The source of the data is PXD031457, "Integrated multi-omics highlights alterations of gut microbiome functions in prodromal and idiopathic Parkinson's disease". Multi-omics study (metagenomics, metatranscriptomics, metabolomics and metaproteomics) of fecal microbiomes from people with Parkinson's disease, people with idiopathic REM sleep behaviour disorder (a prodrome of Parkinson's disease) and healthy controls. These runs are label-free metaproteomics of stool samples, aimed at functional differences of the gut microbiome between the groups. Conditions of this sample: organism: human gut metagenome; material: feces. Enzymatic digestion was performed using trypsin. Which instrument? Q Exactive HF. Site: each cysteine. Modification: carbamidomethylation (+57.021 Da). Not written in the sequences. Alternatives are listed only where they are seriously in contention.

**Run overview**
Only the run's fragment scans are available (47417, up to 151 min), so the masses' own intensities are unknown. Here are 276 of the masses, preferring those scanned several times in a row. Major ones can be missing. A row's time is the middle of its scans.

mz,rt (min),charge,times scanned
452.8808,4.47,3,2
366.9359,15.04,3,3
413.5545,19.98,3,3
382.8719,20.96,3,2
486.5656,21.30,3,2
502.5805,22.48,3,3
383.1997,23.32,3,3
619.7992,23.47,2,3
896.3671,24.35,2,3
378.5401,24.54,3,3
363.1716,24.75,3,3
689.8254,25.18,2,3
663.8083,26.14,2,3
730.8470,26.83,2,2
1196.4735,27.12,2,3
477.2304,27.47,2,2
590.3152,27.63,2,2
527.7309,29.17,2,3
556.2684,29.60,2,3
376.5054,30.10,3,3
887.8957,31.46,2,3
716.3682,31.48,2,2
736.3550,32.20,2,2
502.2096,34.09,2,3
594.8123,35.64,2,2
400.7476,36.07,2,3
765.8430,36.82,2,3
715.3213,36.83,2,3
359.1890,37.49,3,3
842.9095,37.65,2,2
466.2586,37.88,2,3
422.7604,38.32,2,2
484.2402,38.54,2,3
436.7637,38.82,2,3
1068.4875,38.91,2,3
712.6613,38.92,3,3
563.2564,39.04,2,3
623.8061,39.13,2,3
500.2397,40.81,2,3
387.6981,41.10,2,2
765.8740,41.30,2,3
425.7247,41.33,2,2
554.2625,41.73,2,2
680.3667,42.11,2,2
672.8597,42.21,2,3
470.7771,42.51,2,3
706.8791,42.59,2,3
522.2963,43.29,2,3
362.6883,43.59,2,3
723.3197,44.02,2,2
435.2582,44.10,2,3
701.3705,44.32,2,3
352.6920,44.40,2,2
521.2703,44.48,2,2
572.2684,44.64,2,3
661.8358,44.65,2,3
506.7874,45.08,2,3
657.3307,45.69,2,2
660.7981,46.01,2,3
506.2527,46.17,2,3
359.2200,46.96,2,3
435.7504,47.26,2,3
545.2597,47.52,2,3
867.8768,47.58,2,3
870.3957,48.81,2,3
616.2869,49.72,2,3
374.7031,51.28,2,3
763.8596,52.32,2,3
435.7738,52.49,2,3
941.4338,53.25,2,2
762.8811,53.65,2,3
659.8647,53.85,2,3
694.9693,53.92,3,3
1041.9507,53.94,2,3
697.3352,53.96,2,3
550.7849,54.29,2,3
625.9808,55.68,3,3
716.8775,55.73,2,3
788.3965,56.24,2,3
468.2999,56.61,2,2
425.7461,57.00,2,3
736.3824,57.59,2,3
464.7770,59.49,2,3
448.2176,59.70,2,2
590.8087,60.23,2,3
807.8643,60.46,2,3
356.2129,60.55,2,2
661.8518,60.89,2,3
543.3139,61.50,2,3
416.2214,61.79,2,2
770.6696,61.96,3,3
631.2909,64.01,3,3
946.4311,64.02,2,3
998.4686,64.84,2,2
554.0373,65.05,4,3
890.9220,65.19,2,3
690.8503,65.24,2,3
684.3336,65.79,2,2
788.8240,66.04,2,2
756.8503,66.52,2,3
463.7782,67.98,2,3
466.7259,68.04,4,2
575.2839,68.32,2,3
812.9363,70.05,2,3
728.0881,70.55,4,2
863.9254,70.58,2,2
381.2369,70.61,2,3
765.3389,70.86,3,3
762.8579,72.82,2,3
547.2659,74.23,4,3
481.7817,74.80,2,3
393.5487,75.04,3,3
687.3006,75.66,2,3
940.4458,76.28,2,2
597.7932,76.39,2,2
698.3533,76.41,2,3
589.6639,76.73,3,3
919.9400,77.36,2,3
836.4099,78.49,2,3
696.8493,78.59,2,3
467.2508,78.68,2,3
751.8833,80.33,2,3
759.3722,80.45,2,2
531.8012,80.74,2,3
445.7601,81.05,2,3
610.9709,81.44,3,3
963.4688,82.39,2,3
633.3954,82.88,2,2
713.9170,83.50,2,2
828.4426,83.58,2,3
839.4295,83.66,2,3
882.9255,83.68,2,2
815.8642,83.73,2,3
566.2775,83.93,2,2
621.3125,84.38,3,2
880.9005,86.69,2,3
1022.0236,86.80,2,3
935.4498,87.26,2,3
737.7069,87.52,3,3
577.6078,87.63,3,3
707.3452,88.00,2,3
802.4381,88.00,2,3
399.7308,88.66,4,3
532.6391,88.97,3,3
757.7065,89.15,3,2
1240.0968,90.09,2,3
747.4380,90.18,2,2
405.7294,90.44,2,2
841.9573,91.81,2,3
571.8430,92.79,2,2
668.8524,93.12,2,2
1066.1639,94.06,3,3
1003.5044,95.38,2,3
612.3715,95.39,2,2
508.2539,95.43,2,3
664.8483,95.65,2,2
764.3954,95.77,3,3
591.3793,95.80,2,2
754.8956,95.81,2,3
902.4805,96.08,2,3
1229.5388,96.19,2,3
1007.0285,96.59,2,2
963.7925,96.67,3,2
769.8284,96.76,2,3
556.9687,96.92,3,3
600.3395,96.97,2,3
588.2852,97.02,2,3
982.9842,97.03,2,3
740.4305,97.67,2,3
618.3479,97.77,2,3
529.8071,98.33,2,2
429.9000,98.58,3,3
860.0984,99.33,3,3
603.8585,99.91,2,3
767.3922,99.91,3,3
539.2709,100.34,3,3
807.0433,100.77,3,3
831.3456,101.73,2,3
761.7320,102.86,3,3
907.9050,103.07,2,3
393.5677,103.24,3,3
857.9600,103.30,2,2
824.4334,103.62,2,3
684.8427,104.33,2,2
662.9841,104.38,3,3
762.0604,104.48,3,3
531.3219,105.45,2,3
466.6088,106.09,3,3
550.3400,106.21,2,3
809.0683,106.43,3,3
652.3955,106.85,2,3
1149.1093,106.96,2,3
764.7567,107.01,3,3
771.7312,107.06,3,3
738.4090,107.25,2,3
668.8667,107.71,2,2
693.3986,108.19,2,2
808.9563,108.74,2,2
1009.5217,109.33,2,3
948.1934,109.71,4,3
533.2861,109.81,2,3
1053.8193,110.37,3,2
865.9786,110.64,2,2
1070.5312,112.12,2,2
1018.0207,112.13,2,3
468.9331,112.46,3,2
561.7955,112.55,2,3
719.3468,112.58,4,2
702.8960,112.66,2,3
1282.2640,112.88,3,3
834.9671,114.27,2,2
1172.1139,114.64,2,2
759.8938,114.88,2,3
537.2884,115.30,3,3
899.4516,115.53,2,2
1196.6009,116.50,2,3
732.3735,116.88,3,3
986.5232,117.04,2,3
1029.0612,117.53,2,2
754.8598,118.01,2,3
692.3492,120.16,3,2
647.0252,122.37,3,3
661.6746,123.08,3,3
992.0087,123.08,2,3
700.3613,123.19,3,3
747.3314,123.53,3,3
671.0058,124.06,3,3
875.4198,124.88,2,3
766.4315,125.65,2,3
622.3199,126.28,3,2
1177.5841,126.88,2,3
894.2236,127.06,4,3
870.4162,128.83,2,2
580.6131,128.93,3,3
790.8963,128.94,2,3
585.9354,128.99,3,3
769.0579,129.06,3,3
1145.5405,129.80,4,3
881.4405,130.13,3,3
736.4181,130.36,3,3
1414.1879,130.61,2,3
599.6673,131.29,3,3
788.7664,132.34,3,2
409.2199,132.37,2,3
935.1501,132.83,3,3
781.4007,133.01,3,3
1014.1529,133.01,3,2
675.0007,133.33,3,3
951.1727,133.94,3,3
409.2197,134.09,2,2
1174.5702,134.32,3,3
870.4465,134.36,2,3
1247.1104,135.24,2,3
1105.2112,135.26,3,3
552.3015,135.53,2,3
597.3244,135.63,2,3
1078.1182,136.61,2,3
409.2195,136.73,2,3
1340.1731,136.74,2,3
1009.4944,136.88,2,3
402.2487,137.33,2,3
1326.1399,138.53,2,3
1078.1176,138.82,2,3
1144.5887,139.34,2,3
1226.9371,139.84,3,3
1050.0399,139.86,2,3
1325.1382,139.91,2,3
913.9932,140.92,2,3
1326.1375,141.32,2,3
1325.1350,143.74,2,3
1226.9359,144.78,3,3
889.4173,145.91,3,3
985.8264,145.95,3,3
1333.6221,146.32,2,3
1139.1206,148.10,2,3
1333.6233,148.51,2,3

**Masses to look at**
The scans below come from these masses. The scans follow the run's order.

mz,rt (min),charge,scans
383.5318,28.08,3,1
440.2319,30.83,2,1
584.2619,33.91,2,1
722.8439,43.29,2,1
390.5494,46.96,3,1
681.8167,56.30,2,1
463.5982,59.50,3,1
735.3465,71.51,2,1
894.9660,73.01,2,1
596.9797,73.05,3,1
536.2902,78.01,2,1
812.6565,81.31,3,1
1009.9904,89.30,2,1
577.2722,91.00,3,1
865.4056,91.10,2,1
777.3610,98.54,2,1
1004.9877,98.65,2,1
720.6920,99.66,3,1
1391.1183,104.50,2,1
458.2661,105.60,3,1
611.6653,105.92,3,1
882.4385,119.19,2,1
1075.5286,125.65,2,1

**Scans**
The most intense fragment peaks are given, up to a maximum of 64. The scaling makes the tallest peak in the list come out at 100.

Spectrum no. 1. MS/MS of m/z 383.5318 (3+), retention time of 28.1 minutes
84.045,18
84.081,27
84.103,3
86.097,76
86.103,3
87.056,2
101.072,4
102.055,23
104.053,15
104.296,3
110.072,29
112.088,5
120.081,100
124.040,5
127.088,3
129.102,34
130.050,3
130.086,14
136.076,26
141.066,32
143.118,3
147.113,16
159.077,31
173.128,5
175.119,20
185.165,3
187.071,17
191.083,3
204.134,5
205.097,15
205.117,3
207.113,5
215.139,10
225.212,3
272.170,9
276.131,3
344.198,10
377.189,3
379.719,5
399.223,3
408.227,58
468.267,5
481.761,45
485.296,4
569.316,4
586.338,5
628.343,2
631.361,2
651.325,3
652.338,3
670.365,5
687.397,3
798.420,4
ID: GEFGATTGRPR
Certainty: high
Ions assigned: 84.05: E-H2O immonium | 102.06: E immonium | 112.09: R-NH3 immonium | 120.08: F immonium | 159.08: a2 | 175.12: y1 | 187.07: b2 | 205.10: internal FG | 272.17: y2 | 344.20: y6^2 | 379.72: y7^2 | 399.22: y8-H2O^2 | 408.23: y8^2 | 468.27: y4-NH3 | 481.76: y9^2 | 485.30: y4 | 569.32: y5-NH3 | 586.34: y5 | 670.37: y6-NH3 | 687.40: y6 | 798.42: y8-NH3

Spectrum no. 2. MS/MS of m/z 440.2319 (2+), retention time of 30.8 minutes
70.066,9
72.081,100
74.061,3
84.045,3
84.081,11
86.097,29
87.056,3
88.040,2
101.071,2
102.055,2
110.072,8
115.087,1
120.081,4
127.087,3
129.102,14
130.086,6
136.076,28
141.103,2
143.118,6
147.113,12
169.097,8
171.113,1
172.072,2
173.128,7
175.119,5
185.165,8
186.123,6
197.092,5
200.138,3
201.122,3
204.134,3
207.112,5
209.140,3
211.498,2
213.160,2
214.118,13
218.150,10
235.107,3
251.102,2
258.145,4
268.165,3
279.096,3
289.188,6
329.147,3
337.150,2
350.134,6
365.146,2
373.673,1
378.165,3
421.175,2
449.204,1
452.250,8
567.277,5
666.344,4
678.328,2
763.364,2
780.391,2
ID: VNVDYAAK
Certainty: high
Ions assigned: 72.08: V immonium | 84.08: K-NH3 immonium | 87.06: N immonium | 88.04: D immonium | 129.10: y1-H2O | 130.09: y1-NH3 | 136.08: Y immonium | 147.11: y1 | 186.12: a2 | 197.09: b2-NH3 | 200.14: y2-H2O | 201.12: y2-NH3 | 207.11: internal YA-CO | 214.12: b2 | 218.15: y2 | 235.11: internal YA | 251.10: internal DY-CO | 279.10: internal DY | 289.19: y3 | 329.15: internal NVD | 350.13: internal DYA | 378.17: internal VDY | 449.20: internal VDYA | 452.25: y4 | 567.28: y5 | 666.34: y6 | 763.36: y7-NH3 | 780.39: y7

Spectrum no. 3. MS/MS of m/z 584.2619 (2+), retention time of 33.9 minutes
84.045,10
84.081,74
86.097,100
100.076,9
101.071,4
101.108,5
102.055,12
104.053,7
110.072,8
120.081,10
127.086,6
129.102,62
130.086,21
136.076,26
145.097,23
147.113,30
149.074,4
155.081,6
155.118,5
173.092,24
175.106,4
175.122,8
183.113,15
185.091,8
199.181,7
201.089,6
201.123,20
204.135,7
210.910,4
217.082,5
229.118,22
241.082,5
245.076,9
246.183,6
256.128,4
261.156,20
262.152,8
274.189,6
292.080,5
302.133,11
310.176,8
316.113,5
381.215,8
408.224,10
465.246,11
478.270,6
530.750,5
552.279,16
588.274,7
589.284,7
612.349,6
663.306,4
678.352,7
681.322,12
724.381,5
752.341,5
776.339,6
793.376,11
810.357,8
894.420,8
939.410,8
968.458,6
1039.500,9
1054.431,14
ID: IDEEESGFGGK
Certainty: high
Ions assigned: 84.05: E-H2O immonium | 84.08: K-NH3 immonium | 86.10: L/I immonium | 101.11: K immonium | 102.06: E immonium | 120.08: F immonium | 129.10: y1-H2O | 130.09: y1-NH3 | 147.11: y1 | 201.12: a2 | 204.14: y2 | 229.12: b2 | 261.16: y3 | 408.22: y4 | 465.25: y5 | 552.28: y6 | 663.31: y7-H2O | 681.32: y7 | 810.36: y8 | 939.41: y9 | 1054.43: y10

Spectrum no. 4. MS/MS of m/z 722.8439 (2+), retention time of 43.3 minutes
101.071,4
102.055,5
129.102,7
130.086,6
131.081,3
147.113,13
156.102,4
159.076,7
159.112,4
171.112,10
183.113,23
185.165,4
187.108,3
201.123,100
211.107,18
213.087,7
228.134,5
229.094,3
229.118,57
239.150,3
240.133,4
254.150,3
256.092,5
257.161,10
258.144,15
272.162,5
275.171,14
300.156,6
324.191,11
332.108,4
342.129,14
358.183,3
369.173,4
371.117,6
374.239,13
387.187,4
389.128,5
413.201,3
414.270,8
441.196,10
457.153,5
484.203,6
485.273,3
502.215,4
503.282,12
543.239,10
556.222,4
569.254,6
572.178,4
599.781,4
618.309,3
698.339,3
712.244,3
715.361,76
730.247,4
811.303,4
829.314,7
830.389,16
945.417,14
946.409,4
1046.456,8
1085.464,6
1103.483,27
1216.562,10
ID: EVLGTDDPDEVQK
Certainty: high
Ions assigned: 101.07: Q immonium | 102.06: a1 | 129.10: y1-H2O | 130.09: y1-NH3 | 131.08: internal GT-CO | 147.11: y1 | 159.08: internal GT | 171.11: internal LG | 201.12: a2 | 211.11: b2-H2O | 213.09: internal DP | 228.13: internal VQ | 229.12: b2 | 254.15: internal LGT-H2O | 257.16: y2-H2O | 258.14: y2-NH3 | 272.16: internal LGT | 275.17: y2 | 324.19: b3-H2O | 332.11: internal TDD | 342.13: internal PDE | 358.18: y6^2 | 374.24: y3 | 387.19: internal LGTD | 389.13: internal GTDD | 441.20: internal PDEV | 457.15: internal DPDE | 485.27: y4-H2O | 503.28: y4 | 543.24: y10-H2O^2 | 569.25: internal PDEVQ | 599.78: y11-H2O^2 | 618.31: y5 | 698.34: y6-NH3 | 715.36: y6 | 830.39: y7 | 945.42: y8 | 1046.46: y9 | 1085.46: y10-H2O | 1103.48: y10 | 1216.56: y11

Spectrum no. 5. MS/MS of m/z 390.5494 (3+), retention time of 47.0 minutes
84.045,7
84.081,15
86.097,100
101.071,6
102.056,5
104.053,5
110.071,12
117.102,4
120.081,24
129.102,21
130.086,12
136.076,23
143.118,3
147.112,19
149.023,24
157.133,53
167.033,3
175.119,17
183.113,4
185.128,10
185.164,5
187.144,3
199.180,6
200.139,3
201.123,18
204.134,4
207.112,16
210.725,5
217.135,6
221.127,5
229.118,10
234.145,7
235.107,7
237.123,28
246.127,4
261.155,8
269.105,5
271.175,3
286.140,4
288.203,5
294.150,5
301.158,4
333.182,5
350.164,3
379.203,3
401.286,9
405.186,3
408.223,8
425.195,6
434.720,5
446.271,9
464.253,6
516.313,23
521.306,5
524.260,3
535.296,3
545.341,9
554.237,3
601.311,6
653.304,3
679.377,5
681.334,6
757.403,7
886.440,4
ID: AIVEGVHMVSK
Certainty: high
Ions assigned: 84.05: E-H2O immonium | 84.08: K-NH3 immonium | 86.10: L/I immonium | 102.06: E immonium | 104.05: M immonium | 110.07: H immonium | 129.10: y1-H2O | 130.09: y1-NH3 | 147.11: y1 | 157.13: a2 | 185.13: b2 | 234.15: y2 | 286.14: internal VEG | 301.16: y5^2 | 379.20: y7^2 | 425.20: internal GVHM | 434.72: y8-H2O^2 | 464.25: y4 | 601.31: y5 | 757.40: y7 | 886.44: y8

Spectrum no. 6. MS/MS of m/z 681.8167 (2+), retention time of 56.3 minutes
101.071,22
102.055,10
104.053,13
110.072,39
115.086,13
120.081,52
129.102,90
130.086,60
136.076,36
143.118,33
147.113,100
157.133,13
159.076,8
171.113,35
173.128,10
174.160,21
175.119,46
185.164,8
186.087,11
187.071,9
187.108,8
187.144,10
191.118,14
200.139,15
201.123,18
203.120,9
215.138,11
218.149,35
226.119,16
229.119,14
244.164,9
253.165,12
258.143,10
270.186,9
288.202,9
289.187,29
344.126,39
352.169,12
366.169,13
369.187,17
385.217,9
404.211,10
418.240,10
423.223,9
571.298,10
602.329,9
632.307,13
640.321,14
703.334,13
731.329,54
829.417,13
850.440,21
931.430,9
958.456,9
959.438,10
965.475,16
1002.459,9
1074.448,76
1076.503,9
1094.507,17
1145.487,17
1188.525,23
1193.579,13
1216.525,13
ID: unidentified

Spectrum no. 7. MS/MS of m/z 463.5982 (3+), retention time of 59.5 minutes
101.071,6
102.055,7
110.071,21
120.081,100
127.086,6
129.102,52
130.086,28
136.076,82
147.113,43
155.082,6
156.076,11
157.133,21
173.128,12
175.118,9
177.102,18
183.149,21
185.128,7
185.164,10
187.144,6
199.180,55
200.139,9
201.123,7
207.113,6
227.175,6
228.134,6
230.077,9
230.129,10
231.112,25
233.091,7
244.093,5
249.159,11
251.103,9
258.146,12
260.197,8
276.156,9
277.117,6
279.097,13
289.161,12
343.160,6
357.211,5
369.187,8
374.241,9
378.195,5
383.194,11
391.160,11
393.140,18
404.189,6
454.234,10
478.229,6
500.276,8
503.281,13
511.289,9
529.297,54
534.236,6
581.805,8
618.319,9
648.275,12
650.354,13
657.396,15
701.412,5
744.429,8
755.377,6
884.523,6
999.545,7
ID: LIYDNLKPGVEK
Certainty: high
Ions assigned: 102.06: E immonium | 129.10: y1-H2O | 130.09: y1-NH3 | 136.08: Y immonium | 147.11: y1 | 199.18: a2 | 227.18: b2 | 258.15: y2-H2O | 276.16: y2 | 343.16: internal DNL | 357.21: y3-H2O | 383.19: internal PGVE | 393.14: internal YDN | 500.28: y9^2 | 511.29: y5-H2O | 529.30: y5 | 581.81: y10^2 | 657.40: y6 | 884.52: y8 | 999.55: y9

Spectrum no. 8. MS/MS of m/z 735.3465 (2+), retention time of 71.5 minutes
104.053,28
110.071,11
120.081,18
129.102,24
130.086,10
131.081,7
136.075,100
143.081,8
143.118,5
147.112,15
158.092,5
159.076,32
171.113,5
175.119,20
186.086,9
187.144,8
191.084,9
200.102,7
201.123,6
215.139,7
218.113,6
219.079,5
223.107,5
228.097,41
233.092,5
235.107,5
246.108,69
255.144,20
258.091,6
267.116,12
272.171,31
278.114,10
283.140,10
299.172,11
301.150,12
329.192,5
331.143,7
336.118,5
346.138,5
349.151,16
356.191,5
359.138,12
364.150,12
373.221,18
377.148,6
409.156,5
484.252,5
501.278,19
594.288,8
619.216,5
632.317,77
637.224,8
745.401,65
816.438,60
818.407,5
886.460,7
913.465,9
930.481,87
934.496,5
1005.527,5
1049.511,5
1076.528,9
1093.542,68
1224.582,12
ID: TGSMYNAIMQTPR
Certainty: high
Ions assigned: 104.05: M immonium | 131.08: a2 | 136.08: Y immonium | 158.09: y1-NH3 | 159.08: b2 | 175.12: y1 | 186.09: internal NA | 191.08: internal SM-CO | 218.11: a3 | 219.08: internal SM | 228.10: b3-H2O | 246.11: b3 | 255.14: y2-NH3 | 272.17: y2 | 278.11: internal YN | 299.17: internal NAI | 349.15: a4 | 356.19: y3-NH3 | 359.14: b4-H2O | 373.22: y3 | 377.15: b4 | 409.16: internal MYN | 484.25: y4-NH3 | 501.28: y4 | 632.32: y5 | 637.22: b6-NH3 | 745.40: y6 | 816.44: y7 | 930.48: y8 | 1093.54: y9 | 1224.58: y10

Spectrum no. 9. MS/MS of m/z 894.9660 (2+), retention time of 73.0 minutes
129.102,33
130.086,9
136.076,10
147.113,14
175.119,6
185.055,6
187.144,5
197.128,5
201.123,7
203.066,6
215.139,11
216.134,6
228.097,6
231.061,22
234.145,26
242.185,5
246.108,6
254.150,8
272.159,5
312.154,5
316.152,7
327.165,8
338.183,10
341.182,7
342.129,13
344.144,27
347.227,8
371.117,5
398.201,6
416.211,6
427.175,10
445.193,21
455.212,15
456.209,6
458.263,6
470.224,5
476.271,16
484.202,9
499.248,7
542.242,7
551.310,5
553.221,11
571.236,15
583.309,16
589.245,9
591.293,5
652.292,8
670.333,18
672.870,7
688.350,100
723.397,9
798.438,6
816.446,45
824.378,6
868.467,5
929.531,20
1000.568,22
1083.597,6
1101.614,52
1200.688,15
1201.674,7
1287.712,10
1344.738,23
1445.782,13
ID: N[+0.9840]DLTGSVTAIKPDELSK
Certainty: high
Ions assigned: 129.10: y1-H2O | 130.09: y1-NH3 | 147.11: y1 | 187.14: internal LT-CO | 197.13: internal LT-H2O | 201.12: internal VT | 203.07: a2 | 215.14: internal LT | 216.13: y2-H2O | 228.10: internal TGS-H2O | 231.06: b2 | 234.15: y2 | 242.19: internal IK | 246.11: internal TGS | 254.15: internal LTG-H2O | 272.16: internal LTG | 316.15: a3 | 341.18: internal KPD | 342.13: internal PDE | 344.14: b3 | 347.23: y3 | 445.19: b4 | 455.21: internal PDEL | 458.26: y4-H2O | 470.22: internal KPDE | 476.27: y4 | 484.20: b5-H2O | 542.24: internal PDELS | 551.31: y10^2 | 571.24: b6-H2O | 589.25: b6 | 591.29: y5 | 670.33: y6-H2O | 672.87: y13^2 | 688.35: y6 | 723.40: y14^2 | 798.44: y7-H2O | 816.45: y7 | 929.53: y8 | 1000.57: y9 | 1083.60: y10-H2O | 1101.61: y10 | 1200.69: y11 | 1287.71: y12 | 1344.74: y13 | 1445.78: y14

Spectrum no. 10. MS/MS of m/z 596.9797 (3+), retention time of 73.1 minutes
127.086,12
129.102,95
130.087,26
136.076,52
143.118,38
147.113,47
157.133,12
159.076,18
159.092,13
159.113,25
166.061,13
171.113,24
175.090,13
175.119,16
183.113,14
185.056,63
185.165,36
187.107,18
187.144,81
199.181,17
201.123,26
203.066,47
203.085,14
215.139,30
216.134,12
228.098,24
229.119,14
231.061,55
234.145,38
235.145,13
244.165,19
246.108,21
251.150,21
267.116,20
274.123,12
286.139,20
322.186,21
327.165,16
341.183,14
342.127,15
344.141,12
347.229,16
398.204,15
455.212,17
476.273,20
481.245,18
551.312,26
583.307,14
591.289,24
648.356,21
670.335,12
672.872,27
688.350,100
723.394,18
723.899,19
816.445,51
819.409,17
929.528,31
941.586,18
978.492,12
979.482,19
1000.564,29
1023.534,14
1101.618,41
Same neutral mass as scan 9, at another charge and at about the same time. Shared peaks include that scan's y6, y7, y8, y9, y10, y10^2, y13^2 and y14^2.
ID: N[+0.9840]DLTGSVTAIKPDELSK
Certainty: fairly high
Ions assigned: 129.10: y1-H2O | 130.09: y1-NH3 | 147.11: y1 | 203.07: a2 | 216.13: y2-H2O | 228.10: internal TGS-H2O | 231.06: b2 | 234.15: y2 | 246.11: internal TGS | 341.18: internal KPD | 342.13: internal PDE | 344.14: b3 | 347.23: y3 | 455.21: internal PDEL | 476.27: y4 | 551.31: y10^2 | 591.29: y5 | 670.34: y6-H2O | 672.87: y13^2 | 688.35: y6 | 723.39: y14^2 | 723.90: y14^2 iso1 | 816.45: y7 | 929.53: y8 | 1000.56: y9 | 1101.62: y10

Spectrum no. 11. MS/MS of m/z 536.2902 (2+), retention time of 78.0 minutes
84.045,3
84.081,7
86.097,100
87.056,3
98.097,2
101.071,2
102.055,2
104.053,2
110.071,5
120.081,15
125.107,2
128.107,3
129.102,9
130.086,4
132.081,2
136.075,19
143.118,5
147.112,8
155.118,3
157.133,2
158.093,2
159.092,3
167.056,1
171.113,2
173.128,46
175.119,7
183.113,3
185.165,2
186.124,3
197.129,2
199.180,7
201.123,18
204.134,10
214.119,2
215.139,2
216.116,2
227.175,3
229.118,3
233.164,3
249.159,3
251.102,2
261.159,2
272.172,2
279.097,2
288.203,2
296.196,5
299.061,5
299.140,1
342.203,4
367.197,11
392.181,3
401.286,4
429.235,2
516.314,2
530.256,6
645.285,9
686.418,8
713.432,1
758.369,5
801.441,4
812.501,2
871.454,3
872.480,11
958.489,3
ID: LSLIDYYGK
Certainty: high
Ions assigned: 84.08: K-NH3 immonium | 86.10: L/I immonium | 129.10: y1-H2O | 130.09: y1-NH3 | 136.08: Y immonium | 147.11: y1 | 173.13: a2 | 183.11: b2-H2O | 186.12: y2-H2O | 199.18: internal LI-CO | 201.12: b2 | 204.13: y2 | 227.18: internal LI | 229.12: internal ID | 251.10: internal DY-CO | 279.10: internal DY | 296.20: b3-H2O | 342.20: internal LID | 367.20: y3 | 392.18: internal IDY | 429.24: internal SLID | 530.26: y4 | 645.29: y5 | 758.37: y6 | 871.45: y7 | 958.49: y8

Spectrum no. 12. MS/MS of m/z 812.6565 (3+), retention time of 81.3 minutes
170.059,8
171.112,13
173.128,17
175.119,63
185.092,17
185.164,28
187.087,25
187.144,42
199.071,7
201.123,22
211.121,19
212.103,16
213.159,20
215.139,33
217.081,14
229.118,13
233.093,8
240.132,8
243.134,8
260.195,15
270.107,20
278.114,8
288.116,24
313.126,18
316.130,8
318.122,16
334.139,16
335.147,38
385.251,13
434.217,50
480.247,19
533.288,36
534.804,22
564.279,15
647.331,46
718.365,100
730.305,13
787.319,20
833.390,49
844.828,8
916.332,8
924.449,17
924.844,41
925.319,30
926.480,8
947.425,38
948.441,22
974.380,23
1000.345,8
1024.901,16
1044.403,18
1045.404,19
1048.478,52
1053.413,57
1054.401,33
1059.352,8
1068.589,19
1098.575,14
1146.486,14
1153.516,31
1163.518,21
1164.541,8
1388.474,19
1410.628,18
ID: GSWGTVCDDSWDTNDANVVCR + a sodium ion in place of a proton (+21.982 Da) (site open)
Certainty: fairly high
Ions assigned: 173.13: internal TV-CO | 175.12: y1 | 199.07: internal DT-H2O | 201.12: internal TV | 217.08: internal DT | 313.13: b3-H2O | 318.12: y2-NH3 | 335.15: y2 | 434.22: y3 | 533.29: y4 | 647.33: y5 | 718.37: y6 | 730.31: b7-H2O | 787.32: y13^2 | 833.39: y7 | 844.83: y14^2 | 916.33: y15-NH3^2 | 924.84: y15^2 | 947.43: y8 | 974.38: y16^2 | 1000.35: b9 | 1024.90: y17^2 | 1044.40: y18-H2O^2 | 1048.48: y9 | 1053.41: y18^2 | 1146.49: y10-NH3 | 1163.52: y10 | 1388.47: b12

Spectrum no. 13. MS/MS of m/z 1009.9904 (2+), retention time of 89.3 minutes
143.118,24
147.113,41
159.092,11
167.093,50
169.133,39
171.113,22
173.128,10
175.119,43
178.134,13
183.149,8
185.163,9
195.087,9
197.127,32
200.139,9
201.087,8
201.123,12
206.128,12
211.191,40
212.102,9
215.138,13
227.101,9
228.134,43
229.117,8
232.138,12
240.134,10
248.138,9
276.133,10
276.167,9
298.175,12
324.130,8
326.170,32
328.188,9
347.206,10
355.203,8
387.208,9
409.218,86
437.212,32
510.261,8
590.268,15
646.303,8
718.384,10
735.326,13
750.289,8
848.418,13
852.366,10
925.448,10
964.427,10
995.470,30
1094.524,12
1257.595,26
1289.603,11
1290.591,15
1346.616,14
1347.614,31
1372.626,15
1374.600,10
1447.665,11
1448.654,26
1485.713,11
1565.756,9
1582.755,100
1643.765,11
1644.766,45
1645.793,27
ID: LEGHPIDYVFLGACTNGR
Certainty: high
Ions assigned: 175.12: y1 | 215.14: a2 | 232.14: y2 | 324.13: internal EGH | 326.17: internal PID | 409.22: a4 | 437.21: b4 | 735.33: y7 | 848.42: y8 | 925.45: b8 | 995.47: y9 | 1094.52: y10 | 1257.60: y11 | 1372.63: y12 | 1485.71: y13 | 1565.76: y14-NH3 | 1582.76: y14

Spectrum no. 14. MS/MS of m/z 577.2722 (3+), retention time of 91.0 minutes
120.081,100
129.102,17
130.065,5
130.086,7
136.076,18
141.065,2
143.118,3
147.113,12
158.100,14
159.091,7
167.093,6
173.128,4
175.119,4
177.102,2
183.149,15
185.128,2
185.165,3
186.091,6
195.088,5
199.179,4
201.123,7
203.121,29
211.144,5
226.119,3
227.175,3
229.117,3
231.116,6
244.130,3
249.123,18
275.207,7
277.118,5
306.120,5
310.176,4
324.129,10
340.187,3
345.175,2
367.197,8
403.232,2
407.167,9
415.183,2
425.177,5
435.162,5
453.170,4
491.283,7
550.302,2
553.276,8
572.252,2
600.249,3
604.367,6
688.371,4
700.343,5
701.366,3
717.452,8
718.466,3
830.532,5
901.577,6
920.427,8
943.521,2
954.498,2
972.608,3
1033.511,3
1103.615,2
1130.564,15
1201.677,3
ID: FEEGHPIGYFWGYK
Certainty: high
Ions assigned: 120.08: F immonium | 129.10: y1-H2O | 130.09: y1-NH3 | 136.08: Y immonium | 147.11: y1 | 159.09: W immonium | 167.09: internal GH-CO | 183.15: internal PI-CO | 195.09: internal GH | 211.14: internal PI | 249.12: a2 | 277.12: b2 | 306.12: internal EGH-H2O | 310.18: y2 | 324.13: internal EGH | 367.20: y3 | 453.17: internal EEGH | 553.28: y4 | 700.34: y5 | 920.43: y7 | 1033.51: y8 | 1130.56: y9

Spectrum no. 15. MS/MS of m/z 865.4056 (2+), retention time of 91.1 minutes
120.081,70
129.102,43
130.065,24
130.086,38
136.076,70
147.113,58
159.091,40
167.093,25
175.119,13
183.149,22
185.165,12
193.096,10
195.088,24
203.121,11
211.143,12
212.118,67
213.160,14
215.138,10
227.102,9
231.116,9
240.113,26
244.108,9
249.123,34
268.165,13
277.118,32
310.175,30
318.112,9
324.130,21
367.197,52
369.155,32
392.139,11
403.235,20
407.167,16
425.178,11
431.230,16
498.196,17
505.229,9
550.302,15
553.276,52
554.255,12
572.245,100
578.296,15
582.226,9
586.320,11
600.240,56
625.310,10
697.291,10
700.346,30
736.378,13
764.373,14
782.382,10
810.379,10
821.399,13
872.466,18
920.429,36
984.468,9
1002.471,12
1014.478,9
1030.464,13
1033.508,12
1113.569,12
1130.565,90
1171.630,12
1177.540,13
Same neutral mass as scan 14, in a different charge state and at about the same time. The peaks in common include that scan's y1, y2, y3, y4, y5, y7, y8 and y9.
ID: FEEGHPIGYFWGYK
Certainty: high
Ions assigned: 120.08: F immonium | 129.10: y1-H2O | 130.09: y1-NH3 | 136.08: Y immonium | 147.11: y1 | 159.09: W immonium | 167.09: internal GH-CO | 183.15: internal PI-CO | 195.09: internal GH | 211.14: internal PI | 244.11: internal WG | 249.12: a2 | 268.17: internal PIG | 277.12: b2 | 310.18: y2 | 324.13: internal EGH | 367.20: y3 | 407.17: internal WGY | 431.23: internal PIGY | 553.28: y4 | 572.25: a5 | 578.30: internal PIGYF | 582.23: b5-H2O | 600.24: b5 | 697.29: b6 | 700.35: y5 | 764.37: internal PIGYFW | 782.38: a7 | 810.38: b7 | 920.43: y7 | 1002.47: a9 | 1030.46: b9 | 1033.51: y8 | 1130.57: y9 | 1177.54: b10

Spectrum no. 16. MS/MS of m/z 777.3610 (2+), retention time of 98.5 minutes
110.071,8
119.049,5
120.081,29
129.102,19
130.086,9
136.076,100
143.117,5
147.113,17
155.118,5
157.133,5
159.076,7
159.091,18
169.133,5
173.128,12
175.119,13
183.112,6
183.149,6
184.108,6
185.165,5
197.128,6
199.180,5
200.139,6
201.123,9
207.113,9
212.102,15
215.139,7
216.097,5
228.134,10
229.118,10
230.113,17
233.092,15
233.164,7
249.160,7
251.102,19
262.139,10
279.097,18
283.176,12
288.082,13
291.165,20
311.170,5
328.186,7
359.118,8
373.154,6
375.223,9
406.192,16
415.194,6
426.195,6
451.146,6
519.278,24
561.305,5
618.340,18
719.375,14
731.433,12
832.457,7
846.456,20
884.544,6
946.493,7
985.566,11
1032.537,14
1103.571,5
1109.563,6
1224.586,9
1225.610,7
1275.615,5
ID: YDGDAWDLVLDGSK
Certainty: high
Ions assigned: 129.10: y1-H2O | 130.09: y1-NH3 | 136.08: Y immonium | 147.11: y1 | 159.09: W immonium | 201.12: internal DL-CO | 229.12: internal DL | 251.10: a2 | 279.10: b2 | 288.08: internal DGD | 291.17: y3 | 328.19: internal DLV | 359.12: internal DGDA | 406.19: y4 | 415.19: internal WDL | 451.15: b4 | 519.28: y5 | 618.34: y6 | 731.43: y7 | 846.46: y8 | 1032.54: y9 | 1103.57: y10 | 1275.62: y12

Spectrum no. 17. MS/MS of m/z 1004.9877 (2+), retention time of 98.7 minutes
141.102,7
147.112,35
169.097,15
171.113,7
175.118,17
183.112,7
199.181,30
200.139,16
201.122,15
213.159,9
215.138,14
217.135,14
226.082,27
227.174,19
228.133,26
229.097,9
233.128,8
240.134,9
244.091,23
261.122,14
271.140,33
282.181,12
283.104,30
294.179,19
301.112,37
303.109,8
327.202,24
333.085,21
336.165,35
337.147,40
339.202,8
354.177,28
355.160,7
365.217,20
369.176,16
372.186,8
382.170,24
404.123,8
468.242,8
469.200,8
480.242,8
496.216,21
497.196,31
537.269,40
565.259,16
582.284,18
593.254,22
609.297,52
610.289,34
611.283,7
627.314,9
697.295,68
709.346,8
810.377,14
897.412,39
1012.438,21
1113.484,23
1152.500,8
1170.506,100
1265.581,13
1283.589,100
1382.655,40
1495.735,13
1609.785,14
ID: ENGVNLVLGTDSICGDAFK
Certainty: high
Ions assigned: 147.11: y1 | 171.11: internal LG | 183.11: internal SI-H2O | 200.14: internal NL-CO | 201.12: internal SI | 213.16: internal LV | 226.08: b2-H2O | 228.13: internal NL | 244.09: b2 | 271.14: internal NGV | 283.10: b3-H2O | 294.18: y2 | 301.11: b3 | 327.20: internal VNL | 333.09: internal CGD | 365.22: y3 | 382.17: b4-H2O | 404.12: internal CGDA | 480.24: y4 | 496.22: b5-H2O | 497.20: b5-NH3 | 537.27: y5 | 609.30: b6-H2O | 627.31: b6 | 697.30: y6 | 709.35: b7-NH3 | 810.38: y7 | 897.41: y8 | 1012.44: y9 | 1113.48: y10 | 1152.50: y11-H2O | 1170.51: y11 | 1265.58: y12-H2O | 1283.59: y12 | 1382.66: y13 | 1495.74: y14 | 1609.79: y15

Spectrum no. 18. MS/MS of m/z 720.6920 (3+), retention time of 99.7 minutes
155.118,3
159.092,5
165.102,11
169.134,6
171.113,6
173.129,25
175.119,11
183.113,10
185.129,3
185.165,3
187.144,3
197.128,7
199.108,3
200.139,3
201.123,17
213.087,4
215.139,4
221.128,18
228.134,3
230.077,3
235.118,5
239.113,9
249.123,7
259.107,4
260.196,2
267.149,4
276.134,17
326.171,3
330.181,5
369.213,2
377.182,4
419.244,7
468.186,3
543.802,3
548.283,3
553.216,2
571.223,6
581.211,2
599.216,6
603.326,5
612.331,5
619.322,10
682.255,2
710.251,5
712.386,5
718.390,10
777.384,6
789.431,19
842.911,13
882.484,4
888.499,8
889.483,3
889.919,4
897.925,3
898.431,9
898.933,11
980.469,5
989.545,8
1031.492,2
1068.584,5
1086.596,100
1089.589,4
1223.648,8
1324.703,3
ID: VTFQMNDTHPTVAVAELMR
Certainty: high
Ions assigned: 171.11: internal VA | 173.13: a2 | 175.12: y1 | 183.11: b2-H2O | 199.11: internal PT | 201.12: b2 | 221.13: internal TF-CO | 230.08: internal ND | 235.12: internal HP | 239.11: internal TH | 249.12: internal TF | 276.13: internal FQ | 330.18: b3-H2O | 369.21: internal PTVA | 377.18: internal TFQ | 419.24: y3 | 468.19: internal NDTH | 543.80: y10^2 | 548.28: y4 | 603.33: y11-H2O^2 | 612.33: y11^2 | 619.32: y5 | 718.39: y6 | 777.38: y14^2 | 789.43: y7 | 842.91: y15^2 | 888.50: y8 | 897.93: y16-H2O^2 | 898.43: y16-NH3^2 | 898.93: y16-NH3^2 iso1 | 980.47: y17^2 | 989.55: y9 | 1068.58: y10-H2O | 1086.60: y10 | 1223.65: y11 | 1324.70: y12

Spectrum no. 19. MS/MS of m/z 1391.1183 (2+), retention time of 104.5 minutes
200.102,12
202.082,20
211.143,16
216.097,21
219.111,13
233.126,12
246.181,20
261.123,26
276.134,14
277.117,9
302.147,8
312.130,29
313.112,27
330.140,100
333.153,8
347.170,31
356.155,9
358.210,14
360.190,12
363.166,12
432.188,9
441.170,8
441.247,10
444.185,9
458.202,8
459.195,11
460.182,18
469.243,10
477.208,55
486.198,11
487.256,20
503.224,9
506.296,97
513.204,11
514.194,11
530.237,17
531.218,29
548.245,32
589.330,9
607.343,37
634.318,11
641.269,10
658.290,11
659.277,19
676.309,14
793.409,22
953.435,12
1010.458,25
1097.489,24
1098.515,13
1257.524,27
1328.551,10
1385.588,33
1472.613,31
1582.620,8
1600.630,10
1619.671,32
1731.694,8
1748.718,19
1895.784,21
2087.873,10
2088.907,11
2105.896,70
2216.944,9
ID: NSQFAQPLFEFSGACSGCGETPYVK
Certainty: high
Ions assigned: 200.10: internal AQ | 202.08: b2 | 211.14: internal PL | 216.10: internal SQ | 219.11: internal FA | 233.13: internal PY-CO | 246.18: y2 | 261.12: internal PY | 276.13: internal QF | 277.12: internal FE | 302.15: a3 | 312.13: b3-H2O | 313.11: b3-NH3 | 330.14: b3 | 347.17: internal QFA | 358.21: internal PLF | 360.19: internal PYV | 363.17: internal SQF | 459.20: b4-H2O | 460.18: b4-NH3 | 477.21: b4 | 487.26: internal PLFE | 506.30: y4 | 530.24: b5-H2O | 531.22: b5-NH3 | 548.25: b5 | 589.33: y5-H2O | 607.34: y5 | 634.32: internal PLFEF | 658.29: b6-H2O | 659.28: b6-NH3 | 676.31: b6 | 793.41: y7 | 953.44: y8 | 1010.46: y9 | 1097.49: y10 | 1257.52: y11 | 1328.55: y12 | 1385.59: y13 | 1472.61: y14 | 1619.67: y15 | 1731.69: y16-NH3 | 1748.72: y16 | 1895.78: y17 | 2088.91: y19-NH3 | 2216.94: y20-NH3

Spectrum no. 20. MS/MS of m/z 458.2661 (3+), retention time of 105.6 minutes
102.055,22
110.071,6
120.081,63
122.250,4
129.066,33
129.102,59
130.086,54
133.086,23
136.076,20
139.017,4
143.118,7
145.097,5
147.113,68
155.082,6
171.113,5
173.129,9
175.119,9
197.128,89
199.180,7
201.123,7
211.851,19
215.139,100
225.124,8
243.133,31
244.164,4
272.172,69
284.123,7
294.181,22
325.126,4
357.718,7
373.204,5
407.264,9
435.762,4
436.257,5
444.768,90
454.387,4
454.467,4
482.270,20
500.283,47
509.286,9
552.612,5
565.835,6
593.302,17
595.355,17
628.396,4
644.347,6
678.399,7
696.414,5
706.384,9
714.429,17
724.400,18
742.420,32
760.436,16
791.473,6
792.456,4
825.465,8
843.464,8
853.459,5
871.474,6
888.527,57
ID: EIIEPLRDLFK
Certainty: fairly high
Ions assigned: 102.06: a1 | 120.08: F immonium | 129.10: y1-H2O | 130.09: y1-NH3 | 147.11: y1 | 215.14: a2 | 225.12: b2-H2O | 243.13: b2 | 294.18: y2 | 407.26: y3 | 435.76: y7-H2O^2 | 436.26: y7-NH3^2 | 444.77: y7^2 | 482.27: internal PLRD | 500.28: y8-H2O^2 | 509.29: y8^2 | 565.84: y9^2 | 595.36: internal PLRDL | 742.42: internal PLRDLF | 791.47: y6 | 888.53: y7

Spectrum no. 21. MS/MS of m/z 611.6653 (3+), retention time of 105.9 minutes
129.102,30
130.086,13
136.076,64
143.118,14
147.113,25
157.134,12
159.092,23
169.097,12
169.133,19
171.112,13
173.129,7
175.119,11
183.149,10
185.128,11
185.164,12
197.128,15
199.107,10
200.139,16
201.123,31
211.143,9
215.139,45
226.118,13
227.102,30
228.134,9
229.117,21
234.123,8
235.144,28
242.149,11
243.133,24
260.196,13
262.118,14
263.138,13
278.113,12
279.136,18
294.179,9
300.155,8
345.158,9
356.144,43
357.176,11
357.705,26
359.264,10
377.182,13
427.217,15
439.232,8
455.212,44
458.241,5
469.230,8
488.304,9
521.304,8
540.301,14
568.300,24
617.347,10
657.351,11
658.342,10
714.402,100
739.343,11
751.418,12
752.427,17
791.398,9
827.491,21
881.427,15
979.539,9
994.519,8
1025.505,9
ID: VYNFSAGPAVLPEEVLK
Certainty: high
Ions assigned: 129.10: y1-H2O | 130.09: y1-NH3 | 136.08: Y immonium | 147.11: y1 | 226.12: internal AGP | 235.14: a2 | 260.20: y2 | 263.14: b2 | 356.14: internal PEE | 357.71: y6^2 | 359.26: y3 | 377.18: b3 | 455.21: internal PEEV | 469.23: internal LPEE | 488.30: y4 | 568.30: internal PEEVL | 617.35: y5 | 714.40: y6 | 739.34: b7 | 827.49: y7

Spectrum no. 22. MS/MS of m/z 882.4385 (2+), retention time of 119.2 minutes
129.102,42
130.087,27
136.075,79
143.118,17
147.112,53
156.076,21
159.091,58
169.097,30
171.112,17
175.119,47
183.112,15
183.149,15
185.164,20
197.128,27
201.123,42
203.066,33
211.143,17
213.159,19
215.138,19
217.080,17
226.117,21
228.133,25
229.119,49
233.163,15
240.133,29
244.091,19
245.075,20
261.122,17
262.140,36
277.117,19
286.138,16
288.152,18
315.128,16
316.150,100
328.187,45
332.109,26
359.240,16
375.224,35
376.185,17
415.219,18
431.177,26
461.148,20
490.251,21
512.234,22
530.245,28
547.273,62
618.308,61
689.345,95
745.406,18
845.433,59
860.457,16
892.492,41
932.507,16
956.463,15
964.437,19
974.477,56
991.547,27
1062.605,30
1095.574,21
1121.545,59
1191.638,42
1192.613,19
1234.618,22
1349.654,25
ID: SDIVDLFEGVAAGDLDK
Certainty: high
Ions assigned: 129.10: y1-H2O | 130.09: y1-NH3 | 143.12: internal VA-CO | 147.11: y1 | 171.11: internal VA | 185.16: internal IV-CO | 201.12: internal DI-CO | 203.07: b2 | 213.16: internal IV | 228.13: internal GVA | 229.12: internal DI | 244.09: internal AGD | 262.14: y2 | 277.12: internal FE | 286.14: internal EGV | 288.15: a3 | 315.13: internal AAGD | 316.15: b3 | 328.19: internal DIV | 375.22: y3 | 376.19: internal DLF | 415.22: b4 | 490.25: y4 | 512.23: b5-H2O | 530.25: b5 | 547.27: y5 | 618.31: y6 | 689.35: y7 | 845.43: y9 | 956.46: y10-H2O | 974.48: y10 | 1121.55: y11 | 1234.62: y12 | 1349.65: y13

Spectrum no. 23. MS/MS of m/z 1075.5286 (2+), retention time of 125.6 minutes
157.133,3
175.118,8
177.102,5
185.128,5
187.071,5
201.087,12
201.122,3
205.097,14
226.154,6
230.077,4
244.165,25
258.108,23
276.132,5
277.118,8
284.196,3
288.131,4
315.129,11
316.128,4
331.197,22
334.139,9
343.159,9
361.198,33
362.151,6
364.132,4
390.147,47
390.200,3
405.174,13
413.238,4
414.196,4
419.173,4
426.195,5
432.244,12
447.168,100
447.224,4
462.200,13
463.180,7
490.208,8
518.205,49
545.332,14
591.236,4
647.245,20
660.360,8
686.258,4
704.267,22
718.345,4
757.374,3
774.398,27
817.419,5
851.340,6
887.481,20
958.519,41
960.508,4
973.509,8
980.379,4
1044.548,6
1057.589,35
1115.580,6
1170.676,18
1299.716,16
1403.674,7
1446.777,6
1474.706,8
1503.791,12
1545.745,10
ID: [-17.0265]-QMFGAEGFEIVAINDLTSPK
Certainty: high
Ions assigned: 157.13: internal AI-CO | 177.10: internal FG-CO | 185.13: internal AI | 187.07: internal EG | 201.09: internal AE | 205.10: internal FG | 226.15: y2-H2O | 230.08: internal ND | 244.17: y2 | 258.11: internal GAE | 276.13: internal FGA | 277.12: internal FE | 284.20: internal IVA | 315.13: internal GAEG | 316.13: internal EGF-H2O | 331.20: y3 | 334.14: internal EGF | 343.16: internal IND | 362.15: a3 | 390.15: b3 | 390.20: internal FEI | 405.17: internal FGAE | 413.24: internal EIVA | 414.20: internal AIND | 419.17: a4 | 432.24: y4 | 447.17: b4 | 447.22: internal GFEI | 463.18: internal EGFE | 490.21: a5 | 518.21: b5 | 545.33: y5 | 647.25: b6 | 660.36: y6 | 686.26: b7-H2O | 704.27: b7 | 757.37: y7-NH3 | 774.40: y7 | 851.34: b8 | 887.48: y8 | 958.52: y9 | 980.38: b9 | 1057.59: y10 | 1170.68: y11 | 1299.72: y12 | 1446.78: y13 | 1503.79: y14

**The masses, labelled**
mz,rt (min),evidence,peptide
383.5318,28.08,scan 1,GEFGATTGRPR
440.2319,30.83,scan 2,VNVDYAAK
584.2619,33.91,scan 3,IDEEESGFGGK
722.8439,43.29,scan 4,EVLGTDDPDEVQK
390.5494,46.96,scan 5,AIVEGVHMVSK
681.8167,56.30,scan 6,unknown
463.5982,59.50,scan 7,LIYDNLKPGVEK
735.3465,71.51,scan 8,TGSMYNAIMQTPR
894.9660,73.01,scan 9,N[+0.9840]DLTGSVTAIKPDELSK
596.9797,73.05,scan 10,N[+0.9840]DLTGSVTAIKPDELSK
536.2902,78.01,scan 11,LSLIDYYGK
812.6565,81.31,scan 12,"GSWGTVCDDSWDTNDANVVCR plus a sodium ion in place of a proton (+21.982 Da), site not determined"
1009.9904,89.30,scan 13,LEGHPIDYVFLGACTNGR
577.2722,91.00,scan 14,FEEGHPIGYFWGYK
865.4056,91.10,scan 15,FEEGHPIGYFWGYK
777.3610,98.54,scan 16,YDGDAWDLVLDGSK
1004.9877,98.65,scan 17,ENGVNLVLGTDSICGDAFK
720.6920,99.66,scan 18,VTFQMNDTHPTVAVAELMR
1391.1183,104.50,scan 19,NSQFAQPLFEFSGACSGCGETPYVK
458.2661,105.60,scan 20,EIIEPLRDLFK
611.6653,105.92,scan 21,VYNFSAGPAVLPEEVLK
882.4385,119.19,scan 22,SDIVDLFEGVAAGDLDK
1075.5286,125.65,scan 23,[-17.0265]-QMFGAEGFEIVAINDLTSPK